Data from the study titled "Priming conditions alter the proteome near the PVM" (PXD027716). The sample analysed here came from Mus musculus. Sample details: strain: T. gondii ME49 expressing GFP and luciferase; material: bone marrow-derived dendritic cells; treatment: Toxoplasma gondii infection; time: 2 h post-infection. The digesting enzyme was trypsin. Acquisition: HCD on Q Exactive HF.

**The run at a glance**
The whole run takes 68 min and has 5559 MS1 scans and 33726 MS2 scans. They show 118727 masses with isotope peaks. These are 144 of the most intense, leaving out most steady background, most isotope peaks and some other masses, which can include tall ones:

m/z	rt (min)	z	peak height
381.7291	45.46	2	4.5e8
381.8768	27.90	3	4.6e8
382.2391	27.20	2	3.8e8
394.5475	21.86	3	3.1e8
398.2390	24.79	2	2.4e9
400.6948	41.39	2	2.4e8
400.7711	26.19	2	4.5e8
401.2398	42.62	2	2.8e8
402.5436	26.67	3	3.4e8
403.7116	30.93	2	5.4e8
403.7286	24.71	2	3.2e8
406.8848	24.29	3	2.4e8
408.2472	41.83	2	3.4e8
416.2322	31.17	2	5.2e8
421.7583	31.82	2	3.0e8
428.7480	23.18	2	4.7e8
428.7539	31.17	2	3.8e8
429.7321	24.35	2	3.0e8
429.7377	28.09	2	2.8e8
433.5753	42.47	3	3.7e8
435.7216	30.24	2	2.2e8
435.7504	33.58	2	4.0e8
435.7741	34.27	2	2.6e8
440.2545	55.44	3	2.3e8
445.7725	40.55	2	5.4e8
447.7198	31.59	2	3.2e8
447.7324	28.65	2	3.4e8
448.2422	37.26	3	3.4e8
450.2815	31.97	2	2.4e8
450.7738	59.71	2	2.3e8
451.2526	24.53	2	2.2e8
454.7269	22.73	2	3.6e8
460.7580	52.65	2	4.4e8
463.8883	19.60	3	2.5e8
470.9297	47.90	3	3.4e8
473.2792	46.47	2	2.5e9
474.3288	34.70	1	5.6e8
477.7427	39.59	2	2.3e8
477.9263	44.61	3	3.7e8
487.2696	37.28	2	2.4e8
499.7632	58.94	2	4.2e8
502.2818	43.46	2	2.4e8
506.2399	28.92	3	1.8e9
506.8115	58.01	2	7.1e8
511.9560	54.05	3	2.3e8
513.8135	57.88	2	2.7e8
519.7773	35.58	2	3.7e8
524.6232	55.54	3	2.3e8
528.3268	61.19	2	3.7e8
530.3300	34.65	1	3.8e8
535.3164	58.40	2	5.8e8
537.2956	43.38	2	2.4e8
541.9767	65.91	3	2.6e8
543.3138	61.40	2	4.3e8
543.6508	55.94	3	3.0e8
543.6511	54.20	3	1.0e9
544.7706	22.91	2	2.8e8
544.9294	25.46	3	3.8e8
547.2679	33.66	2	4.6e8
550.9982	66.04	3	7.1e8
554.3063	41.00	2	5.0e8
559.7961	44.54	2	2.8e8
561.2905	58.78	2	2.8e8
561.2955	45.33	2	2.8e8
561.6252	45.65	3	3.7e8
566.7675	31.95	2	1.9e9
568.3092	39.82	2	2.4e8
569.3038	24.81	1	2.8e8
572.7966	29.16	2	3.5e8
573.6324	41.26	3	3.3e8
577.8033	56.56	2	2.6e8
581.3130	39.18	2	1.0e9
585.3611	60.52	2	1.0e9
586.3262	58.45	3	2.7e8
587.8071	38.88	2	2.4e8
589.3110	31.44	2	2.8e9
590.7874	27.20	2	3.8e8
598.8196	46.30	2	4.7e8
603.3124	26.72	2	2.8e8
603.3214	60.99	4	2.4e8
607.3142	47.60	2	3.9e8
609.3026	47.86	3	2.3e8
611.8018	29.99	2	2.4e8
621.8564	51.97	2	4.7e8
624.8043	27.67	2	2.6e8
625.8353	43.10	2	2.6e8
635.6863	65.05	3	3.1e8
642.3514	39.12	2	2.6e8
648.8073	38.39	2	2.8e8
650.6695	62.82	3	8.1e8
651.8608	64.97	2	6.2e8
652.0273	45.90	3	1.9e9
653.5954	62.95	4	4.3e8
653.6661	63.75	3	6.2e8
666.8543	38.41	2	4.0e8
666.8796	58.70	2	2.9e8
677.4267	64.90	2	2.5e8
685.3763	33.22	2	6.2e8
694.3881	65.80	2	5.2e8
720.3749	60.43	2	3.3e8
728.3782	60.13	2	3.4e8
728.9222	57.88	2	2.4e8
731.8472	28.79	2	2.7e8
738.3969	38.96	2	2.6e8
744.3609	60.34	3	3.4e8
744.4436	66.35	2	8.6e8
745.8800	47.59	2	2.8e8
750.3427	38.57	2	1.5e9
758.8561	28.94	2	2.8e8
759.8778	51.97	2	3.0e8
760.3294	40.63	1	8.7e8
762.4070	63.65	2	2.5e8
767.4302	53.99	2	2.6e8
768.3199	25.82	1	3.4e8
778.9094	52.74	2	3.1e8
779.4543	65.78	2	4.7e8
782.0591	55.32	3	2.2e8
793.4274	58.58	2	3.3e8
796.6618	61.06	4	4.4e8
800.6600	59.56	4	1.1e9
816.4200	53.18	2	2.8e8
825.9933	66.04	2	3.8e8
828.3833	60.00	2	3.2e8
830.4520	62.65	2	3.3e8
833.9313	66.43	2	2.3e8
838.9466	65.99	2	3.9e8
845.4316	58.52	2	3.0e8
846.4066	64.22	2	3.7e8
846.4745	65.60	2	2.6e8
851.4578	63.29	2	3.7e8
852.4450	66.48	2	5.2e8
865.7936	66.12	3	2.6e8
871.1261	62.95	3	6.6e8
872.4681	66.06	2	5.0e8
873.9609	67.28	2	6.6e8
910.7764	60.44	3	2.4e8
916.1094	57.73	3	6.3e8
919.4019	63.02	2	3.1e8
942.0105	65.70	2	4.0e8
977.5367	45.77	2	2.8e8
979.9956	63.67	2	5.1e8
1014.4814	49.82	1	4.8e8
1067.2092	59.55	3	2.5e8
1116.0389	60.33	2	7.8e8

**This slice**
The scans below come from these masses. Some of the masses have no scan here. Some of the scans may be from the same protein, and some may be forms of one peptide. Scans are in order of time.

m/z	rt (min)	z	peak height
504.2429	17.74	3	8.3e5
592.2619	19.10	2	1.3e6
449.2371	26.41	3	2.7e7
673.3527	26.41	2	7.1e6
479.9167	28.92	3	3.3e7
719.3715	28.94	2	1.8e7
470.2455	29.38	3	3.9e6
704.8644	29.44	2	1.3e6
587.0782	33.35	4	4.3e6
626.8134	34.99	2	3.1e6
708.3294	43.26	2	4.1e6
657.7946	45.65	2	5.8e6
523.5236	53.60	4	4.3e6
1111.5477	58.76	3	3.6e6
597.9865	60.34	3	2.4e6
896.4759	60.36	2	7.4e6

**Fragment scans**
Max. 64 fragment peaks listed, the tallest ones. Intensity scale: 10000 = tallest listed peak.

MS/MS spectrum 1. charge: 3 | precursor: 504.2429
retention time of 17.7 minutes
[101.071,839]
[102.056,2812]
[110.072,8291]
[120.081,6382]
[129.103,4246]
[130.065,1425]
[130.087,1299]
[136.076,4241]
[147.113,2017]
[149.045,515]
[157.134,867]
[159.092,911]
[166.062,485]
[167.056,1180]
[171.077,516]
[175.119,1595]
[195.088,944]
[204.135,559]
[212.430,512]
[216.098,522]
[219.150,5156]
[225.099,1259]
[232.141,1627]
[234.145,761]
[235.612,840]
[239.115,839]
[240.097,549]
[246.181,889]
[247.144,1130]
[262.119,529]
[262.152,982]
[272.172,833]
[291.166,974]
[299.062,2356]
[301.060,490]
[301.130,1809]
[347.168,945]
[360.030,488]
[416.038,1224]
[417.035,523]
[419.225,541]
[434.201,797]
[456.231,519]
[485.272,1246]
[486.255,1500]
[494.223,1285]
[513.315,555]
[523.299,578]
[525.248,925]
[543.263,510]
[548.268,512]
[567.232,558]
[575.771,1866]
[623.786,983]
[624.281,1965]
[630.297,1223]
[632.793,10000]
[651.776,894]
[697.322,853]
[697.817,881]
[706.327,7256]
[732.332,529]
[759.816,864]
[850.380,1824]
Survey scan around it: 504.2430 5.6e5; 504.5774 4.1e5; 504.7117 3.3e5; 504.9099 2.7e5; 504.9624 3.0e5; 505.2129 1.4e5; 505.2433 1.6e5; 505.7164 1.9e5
Likeliest peptide: VFNTTERDEQGSK
ID confidence: 99%
Alternatives: none
Fragment assignments:
632.793: y11^2+
706.327: y12^2+
120.081: immonium F
219.150: a2
129.103: y1-H2O
102.056: immonium E
147.113: y1
624.281: y11-NH3^2+
575.771: y10^2+
130.087: y1-NH3
247.144: b2
623.786: y11-H2O^2+
291.166: y3
525.248: y9^2+
697.817: y12-NH3^2+
697.322: y12-H2O^2+
101.071: immonium Q
234.145: y2
419.225: y4
262.119: int. FN
216.098: int. NT
548.268: y5
Likely co-fragmented peptide: HSSWSEGEEHGYSSGHSR, 4+, precursor 504.71. Ions: y1 175.119, b2 225.099, y2 262.152, y4 456.231, y5 543.263, y6 630.297, y8 850.380

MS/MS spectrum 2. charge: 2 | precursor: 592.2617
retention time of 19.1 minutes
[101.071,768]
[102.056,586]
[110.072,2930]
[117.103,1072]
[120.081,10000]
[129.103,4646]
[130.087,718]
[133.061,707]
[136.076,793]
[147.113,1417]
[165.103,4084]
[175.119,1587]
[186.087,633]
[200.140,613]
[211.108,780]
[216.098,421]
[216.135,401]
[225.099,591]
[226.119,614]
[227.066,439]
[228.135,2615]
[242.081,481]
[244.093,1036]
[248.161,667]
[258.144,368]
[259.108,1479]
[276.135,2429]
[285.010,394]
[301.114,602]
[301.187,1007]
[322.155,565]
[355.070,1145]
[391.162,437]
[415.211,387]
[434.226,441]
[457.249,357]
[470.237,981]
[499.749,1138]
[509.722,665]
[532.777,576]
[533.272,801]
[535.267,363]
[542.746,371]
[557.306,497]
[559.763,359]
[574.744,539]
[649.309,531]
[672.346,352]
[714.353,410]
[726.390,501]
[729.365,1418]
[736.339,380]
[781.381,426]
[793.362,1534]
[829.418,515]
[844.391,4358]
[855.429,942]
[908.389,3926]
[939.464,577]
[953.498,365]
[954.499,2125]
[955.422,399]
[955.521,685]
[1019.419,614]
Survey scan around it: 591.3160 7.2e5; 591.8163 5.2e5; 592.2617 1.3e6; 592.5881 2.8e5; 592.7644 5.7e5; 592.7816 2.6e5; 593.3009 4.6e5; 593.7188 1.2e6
Likeliest peptide: FQDGSNNVM[Oxidation]R
ID confidence: 99%
Alternatives: none
Fragment assignments:
120.081: immonium F
844.391: y8-CH4SO
908.389: y8
276.135: b2
175.119: y1
793.362: y7
259.108: b2-NH3
729.365: y7-CH4SO
101.071: immonium Q
509.722: y9-H2O^2+
1019.419: y9-NH3
301.114: int. QDG
322.155: y2
649.309: y5
391.162: b3
736.339: y6
535.267: y4
672.346: y6-CH4SO

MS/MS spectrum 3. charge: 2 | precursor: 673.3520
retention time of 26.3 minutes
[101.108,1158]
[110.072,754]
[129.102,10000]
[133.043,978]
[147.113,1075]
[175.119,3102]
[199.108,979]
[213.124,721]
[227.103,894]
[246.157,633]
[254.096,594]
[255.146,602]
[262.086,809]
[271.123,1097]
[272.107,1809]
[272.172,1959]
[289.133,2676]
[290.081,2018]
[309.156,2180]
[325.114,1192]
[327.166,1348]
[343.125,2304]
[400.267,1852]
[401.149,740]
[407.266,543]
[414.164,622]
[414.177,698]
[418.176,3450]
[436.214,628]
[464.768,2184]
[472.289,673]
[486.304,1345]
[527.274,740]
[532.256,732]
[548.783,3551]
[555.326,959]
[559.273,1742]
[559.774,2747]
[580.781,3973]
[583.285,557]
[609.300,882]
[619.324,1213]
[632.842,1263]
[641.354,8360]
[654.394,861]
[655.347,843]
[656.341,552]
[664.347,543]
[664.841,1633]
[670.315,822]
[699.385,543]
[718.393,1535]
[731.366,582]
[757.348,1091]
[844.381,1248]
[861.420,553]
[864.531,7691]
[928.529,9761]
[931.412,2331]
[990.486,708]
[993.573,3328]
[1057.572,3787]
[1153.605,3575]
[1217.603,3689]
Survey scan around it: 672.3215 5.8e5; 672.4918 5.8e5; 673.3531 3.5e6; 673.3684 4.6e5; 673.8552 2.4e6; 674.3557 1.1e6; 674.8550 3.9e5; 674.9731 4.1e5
Likeliest peptide: KC[Carbamidomethyl]EPIVM[Oxidation]TVPR
ID confidence: 99%
Alternatives: none
Fragment assignments:
928.529: y8
641.354: parent-CH4SO^2+
864.531: y8-CH4SO
1057.572: y9
1217.603: y10
1153.605: y10-CH4SO
418.176: b3
993.573: y9-CH4SO
175.119: y1
289.133: b2
464.768: y8^2+
272.172: y2
272.107: b2-NH3
664.841: parent-NH3^2+
718.393: y6
619.324: y5
101.108: a1
271.123: b2-H2O
133.043: immonium C(cam)
555.326: y5-CH4SO
609.300: y10^2+
654.394: y6-CH4SO
401.149: b3-NH3
472.289: y4
255.146: y2-NH3
664.347: parent-H2O^2+

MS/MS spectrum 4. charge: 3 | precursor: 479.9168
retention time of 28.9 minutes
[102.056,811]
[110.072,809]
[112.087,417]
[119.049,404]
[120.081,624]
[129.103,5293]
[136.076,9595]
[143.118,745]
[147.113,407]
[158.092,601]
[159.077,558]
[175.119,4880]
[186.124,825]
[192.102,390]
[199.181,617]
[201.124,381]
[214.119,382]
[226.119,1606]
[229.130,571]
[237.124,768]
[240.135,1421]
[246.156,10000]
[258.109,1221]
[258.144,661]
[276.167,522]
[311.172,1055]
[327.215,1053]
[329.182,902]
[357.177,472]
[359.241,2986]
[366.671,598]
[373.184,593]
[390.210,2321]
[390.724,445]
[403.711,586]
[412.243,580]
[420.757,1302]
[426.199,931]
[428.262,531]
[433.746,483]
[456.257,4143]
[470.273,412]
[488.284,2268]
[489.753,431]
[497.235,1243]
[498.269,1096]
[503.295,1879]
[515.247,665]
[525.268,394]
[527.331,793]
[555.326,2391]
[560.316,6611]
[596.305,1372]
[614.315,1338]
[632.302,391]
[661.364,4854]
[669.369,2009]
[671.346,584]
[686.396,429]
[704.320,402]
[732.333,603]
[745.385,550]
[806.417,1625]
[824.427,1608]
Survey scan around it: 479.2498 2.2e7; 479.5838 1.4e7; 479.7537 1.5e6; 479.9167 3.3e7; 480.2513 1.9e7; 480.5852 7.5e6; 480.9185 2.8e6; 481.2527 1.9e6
Likeliest peptide: EKADAVYTGLNTR
ID confidence: 99%
Alternatives: none
Fragment assignments:
136.076: immonium Y
560.316: y5
175.119: y1
661.364: y6
390.210: y3
503.295: y4
806.417: y7-H2O
824.427: y7
240.135: b2-H2O
596.305: b6-H2O
614.315: b6
497.235: b5-H2O
258.109: int. ADA
311.172: b3-H2O
426.199: b4-H2O
329.182: b3
102.056: a1
515.247: b5
258.144: b2
158.092: y1-NH3
373.184: y3-NH3
403.711: y7-H2O^2+
159.077: int. TG
276.167: y2
357.177: int. ADAV
112.087: immonium R-NH3

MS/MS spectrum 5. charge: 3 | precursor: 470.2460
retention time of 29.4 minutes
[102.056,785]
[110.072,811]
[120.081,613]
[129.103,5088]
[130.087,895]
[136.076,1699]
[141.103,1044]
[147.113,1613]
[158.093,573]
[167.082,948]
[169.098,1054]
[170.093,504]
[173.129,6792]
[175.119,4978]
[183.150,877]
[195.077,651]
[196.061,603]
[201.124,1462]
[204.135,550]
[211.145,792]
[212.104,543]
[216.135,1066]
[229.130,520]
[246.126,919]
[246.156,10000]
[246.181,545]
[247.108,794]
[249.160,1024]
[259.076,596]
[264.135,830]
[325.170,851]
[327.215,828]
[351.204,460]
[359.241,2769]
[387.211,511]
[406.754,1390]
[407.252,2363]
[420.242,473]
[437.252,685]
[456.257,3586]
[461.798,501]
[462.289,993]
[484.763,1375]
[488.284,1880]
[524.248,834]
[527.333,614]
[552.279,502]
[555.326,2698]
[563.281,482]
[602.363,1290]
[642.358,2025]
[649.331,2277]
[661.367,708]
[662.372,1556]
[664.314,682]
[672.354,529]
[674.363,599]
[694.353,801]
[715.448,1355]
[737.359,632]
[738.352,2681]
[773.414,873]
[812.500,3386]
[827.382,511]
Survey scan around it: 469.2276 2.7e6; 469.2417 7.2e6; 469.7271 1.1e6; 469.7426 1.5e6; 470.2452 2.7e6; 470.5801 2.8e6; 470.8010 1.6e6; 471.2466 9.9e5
Likeliest peptide: RGLEVSKC[Trioxidation]EIAR
ID confidence: 80%
Alternatives: none
Fragment assignments:
246.156: y2
175.119: y1
456.257: b4
359.241: y3
555.326: b5
642.358: b6
488.284: y4
327.215: b3
102.056: immonium E
527.333: a5
158.093: y1-NH3
229.130: y2-NH3

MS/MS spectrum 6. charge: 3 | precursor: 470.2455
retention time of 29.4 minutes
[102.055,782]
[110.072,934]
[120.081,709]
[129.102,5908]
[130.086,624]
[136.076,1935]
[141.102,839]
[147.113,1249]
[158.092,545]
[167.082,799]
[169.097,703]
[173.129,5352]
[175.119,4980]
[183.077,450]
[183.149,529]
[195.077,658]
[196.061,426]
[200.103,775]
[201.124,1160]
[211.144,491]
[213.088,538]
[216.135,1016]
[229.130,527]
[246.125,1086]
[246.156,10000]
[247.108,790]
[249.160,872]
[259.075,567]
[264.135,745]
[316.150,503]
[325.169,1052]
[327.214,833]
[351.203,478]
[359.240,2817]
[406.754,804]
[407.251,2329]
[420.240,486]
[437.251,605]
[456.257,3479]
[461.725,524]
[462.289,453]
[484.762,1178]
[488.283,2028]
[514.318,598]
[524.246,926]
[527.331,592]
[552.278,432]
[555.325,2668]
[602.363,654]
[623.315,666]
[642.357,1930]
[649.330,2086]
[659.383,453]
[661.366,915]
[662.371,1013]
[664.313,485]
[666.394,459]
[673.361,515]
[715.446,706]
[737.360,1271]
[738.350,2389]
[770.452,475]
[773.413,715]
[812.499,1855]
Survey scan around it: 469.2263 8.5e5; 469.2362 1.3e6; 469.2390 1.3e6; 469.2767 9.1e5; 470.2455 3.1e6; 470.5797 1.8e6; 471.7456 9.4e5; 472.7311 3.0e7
Likeliest peptide: RGLEVSKC[Trioxidation]EIAR
ID confidence: 90%
Alternatives: none
Fragment assignments:
246.156: y2
175.119: y1
456.257: b4
359.240: y3
555.325: b5
488.283: y4
642.357: b6
327.214: b3
102.055: immonium E
527.331: a5
158.092: y1-NH3
229.130: y2-NH3
316.150: int. EVS
770.452: b7

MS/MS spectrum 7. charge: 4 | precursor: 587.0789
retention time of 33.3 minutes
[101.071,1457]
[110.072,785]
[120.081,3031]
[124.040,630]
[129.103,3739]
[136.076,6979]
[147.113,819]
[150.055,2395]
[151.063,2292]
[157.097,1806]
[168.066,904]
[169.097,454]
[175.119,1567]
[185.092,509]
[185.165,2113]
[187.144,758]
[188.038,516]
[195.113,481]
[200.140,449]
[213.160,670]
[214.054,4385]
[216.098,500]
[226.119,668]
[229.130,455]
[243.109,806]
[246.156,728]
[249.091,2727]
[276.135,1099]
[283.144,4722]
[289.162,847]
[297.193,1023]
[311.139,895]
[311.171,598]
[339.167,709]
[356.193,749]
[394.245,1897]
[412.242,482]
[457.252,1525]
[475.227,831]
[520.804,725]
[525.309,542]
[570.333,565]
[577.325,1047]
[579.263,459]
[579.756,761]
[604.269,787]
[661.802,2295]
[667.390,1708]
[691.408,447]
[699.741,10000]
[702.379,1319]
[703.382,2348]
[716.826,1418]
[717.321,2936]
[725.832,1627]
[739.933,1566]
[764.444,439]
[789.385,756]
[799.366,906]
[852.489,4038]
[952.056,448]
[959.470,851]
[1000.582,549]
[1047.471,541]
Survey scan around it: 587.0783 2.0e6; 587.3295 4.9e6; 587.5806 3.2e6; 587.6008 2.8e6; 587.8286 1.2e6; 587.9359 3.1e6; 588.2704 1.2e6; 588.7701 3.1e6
Likeliest peptide: TM[Oxidation]PPAKPQPPARPPPPVLPANR
ID confidence: 90%
Alternatives: none
Fragment assignments:
699.741: y20^3+
852.489: y16^2+
249.091: b2
394.245: int. PPAK
667.390: y19^3+
175.119: y1
739.933: y14^2+
457.252: y4
101.071: immonium Q
297.193: int. PAK
289.162: y2
570.333: y5
1000.582: y19^2+
185.092: b2-CH4SO
229.130: y4^2+
952.056: y18^2+
691.408: y13^2+
Likely co-fragmented peptide: YFQFQEEGKEGENR, 3+, precursor 587.60. Ions: b2 311.139, y4 475.227, y5 604.269, y7 789.385, y9 1047.471

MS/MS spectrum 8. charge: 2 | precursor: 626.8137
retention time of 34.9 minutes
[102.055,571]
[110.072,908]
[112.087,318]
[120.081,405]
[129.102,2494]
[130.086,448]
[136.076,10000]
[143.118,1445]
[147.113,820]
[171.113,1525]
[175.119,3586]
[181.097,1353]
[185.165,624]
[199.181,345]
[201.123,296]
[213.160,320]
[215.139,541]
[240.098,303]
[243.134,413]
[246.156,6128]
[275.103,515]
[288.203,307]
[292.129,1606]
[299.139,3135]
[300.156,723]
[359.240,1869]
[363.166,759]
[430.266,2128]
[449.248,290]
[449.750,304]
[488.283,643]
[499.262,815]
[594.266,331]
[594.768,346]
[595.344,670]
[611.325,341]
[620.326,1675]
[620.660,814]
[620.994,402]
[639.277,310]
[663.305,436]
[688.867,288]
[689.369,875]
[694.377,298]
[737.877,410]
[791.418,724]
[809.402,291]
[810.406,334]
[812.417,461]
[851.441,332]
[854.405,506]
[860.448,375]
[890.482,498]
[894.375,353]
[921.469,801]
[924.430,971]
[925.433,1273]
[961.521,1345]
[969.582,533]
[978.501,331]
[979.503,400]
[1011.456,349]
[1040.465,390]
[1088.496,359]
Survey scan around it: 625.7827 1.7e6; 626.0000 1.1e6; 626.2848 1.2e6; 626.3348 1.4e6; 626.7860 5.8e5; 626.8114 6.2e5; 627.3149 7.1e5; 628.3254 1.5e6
Against scan 6, the neutral mass is about 156.10 Da lighter. Recurring here: scan 6's y1, y2, y3 and y4. Moved by the same mass: scan 6's b3 to 171.113 (b2 here), b4 to 300.156 (b3 here).
Likeliest peptide: GLEVSKC[Trioxidation]EIAR
ID confidence: 90%
Alternatives: none
Fragment assignments:
246.156: y2
175.119: y1
359.240: y3
171.113: b2
143.118: a2
300.156: b3
488.283: y4
102.055: immonium E
854.405: y7
112.087: immonium R-NH3
639.277: y5

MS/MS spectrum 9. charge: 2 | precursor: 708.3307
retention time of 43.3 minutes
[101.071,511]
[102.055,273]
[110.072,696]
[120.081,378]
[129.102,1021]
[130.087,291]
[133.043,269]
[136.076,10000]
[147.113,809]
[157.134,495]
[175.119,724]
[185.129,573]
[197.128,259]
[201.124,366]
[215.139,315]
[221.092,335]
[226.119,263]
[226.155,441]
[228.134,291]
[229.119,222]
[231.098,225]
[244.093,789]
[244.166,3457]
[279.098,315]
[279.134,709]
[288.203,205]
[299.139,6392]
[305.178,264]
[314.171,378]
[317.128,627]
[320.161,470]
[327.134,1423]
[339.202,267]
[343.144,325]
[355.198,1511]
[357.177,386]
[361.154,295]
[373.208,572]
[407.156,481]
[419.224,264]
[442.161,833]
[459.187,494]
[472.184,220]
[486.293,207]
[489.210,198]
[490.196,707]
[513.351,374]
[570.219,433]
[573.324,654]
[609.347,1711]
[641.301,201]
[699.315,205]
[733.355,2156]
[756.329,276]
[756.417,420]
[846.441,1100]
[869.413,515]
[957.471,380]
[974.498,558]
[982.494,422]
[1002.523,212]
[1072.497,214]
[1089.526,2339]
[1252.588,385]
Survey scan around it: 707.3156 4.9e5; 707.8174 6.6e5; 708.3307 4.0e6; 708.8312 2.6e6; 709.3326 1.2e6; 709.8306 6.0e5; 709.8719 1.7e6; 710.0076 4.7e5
Likeliest peptide: YYDQIC[Carbamidomethyl]SIEPK
ID confidence: 99%
Alternatives: none
Fragment assignments:
136.076: immonium Y
299.139: a2
244.166: y2
1089.526: y9
733.355: y6
355.198: y3-H2O
327.134: b2
846.441: y7
129.102: y1-H2O
442.161: b3
147.113: y1
244.093: int. DQ
490.196: int. C[Carbamidomethyl]SIE
573.324: y5
373.208: y3
974.498: y8
101.071: immonium Q
407.156: int. YDQ
226.155: y2-H2O
570.219: b4
357.177: int. DQI
1252.588: y10
957.471: y8-NH3
201.124: int. SI
343.144: int. IC[Carbamidomethyl]S-H2O
279.098: int. YD
361.154: int. IC[Carbamidomethyl]S
130.087: y1-NH3
102.055: immonium E
133.043: immonium C(cam)
1072.497: y9-NH3
486.293: y4
489.210: int. QIC[Carbamidomethyl]S

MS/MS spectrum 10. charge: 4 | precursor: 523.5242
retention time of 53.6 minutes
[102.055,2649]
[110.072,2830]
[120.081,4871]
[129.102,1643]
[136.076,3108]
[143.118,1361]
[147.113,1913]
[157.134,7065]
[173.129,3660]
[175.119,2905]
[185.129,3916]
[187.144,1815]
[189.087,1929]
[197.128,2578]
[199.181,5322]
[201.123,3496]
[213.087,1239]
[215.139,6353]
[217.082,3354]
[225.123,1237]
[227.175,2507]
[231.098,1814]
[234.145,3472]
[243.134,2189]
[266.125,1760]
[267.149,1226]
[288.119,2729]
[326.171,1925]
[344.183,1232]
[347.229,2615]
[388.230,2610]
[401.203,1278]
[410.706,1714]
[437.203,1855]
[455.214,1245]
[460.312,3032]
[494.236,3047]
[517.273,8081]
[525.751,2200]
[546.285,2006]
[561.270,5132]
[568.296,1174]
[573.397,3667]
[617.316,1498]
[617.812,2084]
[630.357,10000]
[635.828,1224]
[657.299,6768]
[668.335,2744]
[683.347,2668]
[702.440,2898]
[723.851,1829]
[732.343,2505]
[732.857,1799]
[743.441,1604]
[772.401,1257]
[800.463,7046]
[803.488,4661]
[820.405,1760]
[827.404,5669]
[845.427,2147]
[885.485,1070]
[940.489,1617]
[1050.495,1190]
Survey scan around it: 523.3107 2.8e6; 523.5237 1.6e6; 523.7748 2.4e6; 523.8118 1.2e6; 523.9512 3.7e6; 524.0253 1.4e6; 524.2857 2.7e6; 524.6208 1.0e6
Likeliest peptide: ILSEALETLATEHHELER
ID confidence: 99%
Alternatives: none
Fragment assignments:
199.181: a2
561.270: y9^2+
175.119: y1
110.072: immonium H
668.335: y11^2+
288.119: int. SEA
683.347: y5
102.055: immonium E
227.175: b2
525.751: y8^2+
617.812: y10^2+
546.285: y4
723.851: y12-H2O^2+
732.857: y12^2+
820.405: y6
410.706: y6^2+
401.203: int. LSEA
1050.495: y8
Likely co-fragmented peptide: ELTELLLSK, 2+, precursor 523.31. Ions: y1 147.113, y2 234.145, b2 243.134, b3 344.183, y3 347.229, y4 460.312, y5 573.397, y6 702.440, y7 803.488

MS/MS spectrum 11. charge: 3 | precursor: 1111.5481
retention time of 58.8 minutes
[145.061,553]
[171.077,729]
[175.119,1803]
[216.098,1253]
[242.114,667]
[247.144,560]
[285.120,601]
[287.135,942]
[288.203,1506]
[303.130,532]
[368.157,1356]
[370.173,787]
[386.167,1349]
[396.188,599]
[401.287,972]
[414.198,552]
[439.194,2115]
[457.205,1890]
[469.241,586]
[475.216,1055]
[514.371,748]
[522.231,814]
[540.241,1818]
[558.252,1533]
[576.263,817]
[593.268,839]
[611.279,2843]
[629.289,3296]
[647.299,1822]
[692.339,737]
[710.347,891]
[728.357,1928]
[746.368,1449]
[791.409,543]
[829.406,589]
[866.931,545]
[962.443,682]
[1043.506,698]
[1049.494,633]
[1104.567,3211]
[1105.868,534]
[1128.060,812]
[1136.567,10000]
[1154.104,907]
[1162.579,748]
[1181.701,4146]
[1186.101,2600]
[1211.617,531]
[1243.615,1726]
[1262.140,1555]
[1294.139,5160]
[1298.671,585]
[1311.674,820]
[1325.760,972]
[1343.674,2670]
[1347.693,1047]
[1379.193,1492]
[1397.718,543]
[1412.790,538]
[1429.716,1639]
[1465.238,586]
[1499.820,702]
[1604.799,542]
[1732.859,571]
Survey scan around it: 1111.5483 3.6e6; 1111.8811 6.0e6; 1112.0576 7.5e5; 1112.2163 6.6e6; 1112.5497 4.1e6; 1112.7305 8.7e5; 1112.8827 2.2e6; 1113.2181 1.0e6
Likeliest peptide: SGASTATAVTDVPSGNLAGAGEAGKLEEVM[Oxidation]QELR
ID confidence: 99%
Alternatives: none
Fragment assignments:
1136.567: y22^2+
1294.139: y25^2+
629.289: b8-H2O
1104.567: y22-CH4SO^2+
1343.674: y26^2+
1186.101: y23^2+
728.357: b9-H2O
457.205: b6-H2O
647.299: b8
175.119: y1
1243.615: y24^2+
1429.716: y28^2+
1262.140: y25-CH4SO^2+
558.252: b7-H2O
288.203: y2
1379.193: y27^2+
746.368: b9
386.167: b5-H2O
216.098: b3
475.216: b6
1347.693: y11
1154.104: y23-CH4SO^2+
1311.674: y26-CH4SO^2+
576.263: b7
1128.060: y22-NH3^2+
1162.579: y9
692.339: y5
1043.506: b12-H2O
962.443: b11
242.114: int. PSG
1049.494: y8
285.120: b4-H2O
829.406: b10-H2O
1465.238: y29^2+
469.241: int. PSGNL
1732.859: y16
145.061: b2
866.931: y16^2+
791.409: y6
1397.718: y28-CH4SO^2+
1604.799: y14
1105.868: parent-NH3^3+
303.130: b4
1211.617: y24-CH4SO^2+

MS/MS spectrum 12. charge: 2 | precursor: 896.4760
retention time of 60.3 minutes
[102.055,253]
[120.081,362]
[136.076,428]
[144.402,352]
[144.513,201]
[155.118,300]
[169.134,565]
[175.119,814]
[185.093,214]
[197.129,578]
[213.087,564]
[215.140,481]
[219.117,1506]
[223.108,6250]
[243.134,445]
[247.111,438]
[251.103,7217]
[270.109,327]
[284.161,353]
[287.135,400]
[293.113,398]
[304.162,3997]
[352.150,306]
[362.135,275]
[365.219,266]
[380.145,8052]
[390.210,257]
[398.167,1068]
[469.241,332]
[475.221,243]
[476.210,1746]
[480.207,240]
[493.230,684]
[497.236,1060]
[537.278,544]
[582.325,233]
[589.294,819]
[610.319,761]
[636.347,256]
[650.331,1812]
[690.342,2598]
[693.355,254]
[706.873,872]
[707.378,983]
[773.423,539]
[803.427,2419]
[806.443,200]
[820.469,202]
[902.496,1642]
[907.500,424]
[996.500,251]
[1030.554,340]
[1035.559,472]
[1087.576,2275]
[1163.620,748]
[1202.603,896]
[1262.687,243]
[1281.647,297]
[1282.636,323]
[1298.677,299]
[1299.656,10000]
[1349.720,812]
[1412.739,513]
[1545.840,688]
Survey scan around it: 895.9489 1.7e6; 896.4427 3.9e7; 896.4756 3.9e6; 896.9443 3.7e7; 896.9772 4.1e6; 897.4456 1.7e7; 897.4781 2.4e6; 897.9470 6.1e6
Likeliest peptide: M[Oxidation]VPVSVQQSLAVFSQR
ID confidence: 99%
Alternatives: none
Fragment assignments:
219.117: a2
707.378: y6
175.119: y1
1349.720: y12
1163.620: y10
1545.840: y14
537.278: y4
773.423: y14^2+
1035.559: y9
247.111: b2
907.500: y8
120.081: immonium F
390.210: y3
636.347: y5
1262.687: y11
820.469: y7

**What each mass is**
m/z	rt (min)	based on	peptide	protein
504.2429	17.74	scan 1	VFNTTERDEQGSK	Itpr2
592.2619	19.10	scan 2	FQDGSNNVM[Oxidation]R	Itpr2
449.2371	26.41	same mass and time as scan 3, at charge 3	KC[Carbamidomethyl]EPIVM[Oxidation]TVPR	Coro1b
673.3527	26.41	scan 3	KC[Carbamidomethyl]EPIVM[Oxidation]TVPR	Coro1b
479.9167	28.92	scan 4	EKADAVYTGLNTR	Fcer1g
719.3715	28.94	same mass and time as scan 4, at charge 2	EKADAVYTGLNTR	Fcer1g
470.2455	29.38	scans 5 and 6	RGLEVSKC[Trioxidation]EIAR	Coro1b
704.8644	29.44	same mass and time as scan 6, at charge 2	RGLEVSKC[Trioxidation]EIAR	Coro1b
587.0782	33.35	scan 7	TM[Oxidation]PPAKPQPPARPPPPVLPANR	Pdcd6ip
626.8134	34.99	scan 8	GLEVSKC[Trioxidation]EIAR	Coro1b
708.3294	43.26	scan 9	YYDQIC[Carbamidomethyl]SIEPK	Pdcd6ip
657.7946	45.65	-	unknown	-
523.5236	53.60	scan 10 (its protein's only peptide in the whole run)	ILSEALETLATEHHELER	Osbpl1a (rests on one peptide)
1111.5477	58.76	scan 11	SGASTATAVTDVPSGNLAGAGEAGKLEEVM[Oxidation]QELR	Coro1b
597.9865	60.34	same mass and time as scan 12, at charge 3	M[Oxidation]VPVSVQQSLAVFSQR	Pdcd6ip
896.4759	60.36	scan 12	M[Oxidation]VPVSVQQSLAVFSQR	Pdcd6ip

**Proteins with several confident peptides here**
- Scans 1 and 2: 2 peptides of Inositol 1,4,5-trisphosphate-gated calcium channel ITPR2 (Itpr2, Q9Z329). These scans cover residues 910-919 and 2180-2192 of its 2701 residues.
- Scans 3, 6, 8 and 11: 4 peptides of Coronin-1B (Coro1b, Q9WUM3). These scans cover residues 325-336, 344-354 and 423-456 of its 484 residues. Scan 5 may belong here too.
- Scans 7, 9 and 12: 3 peptides of Programmed cell death 6-interacting protein (Pdcd6ip, Q9WU78). These scans cover residues 71-81, 358-373 and 746-767 of its 869 residues.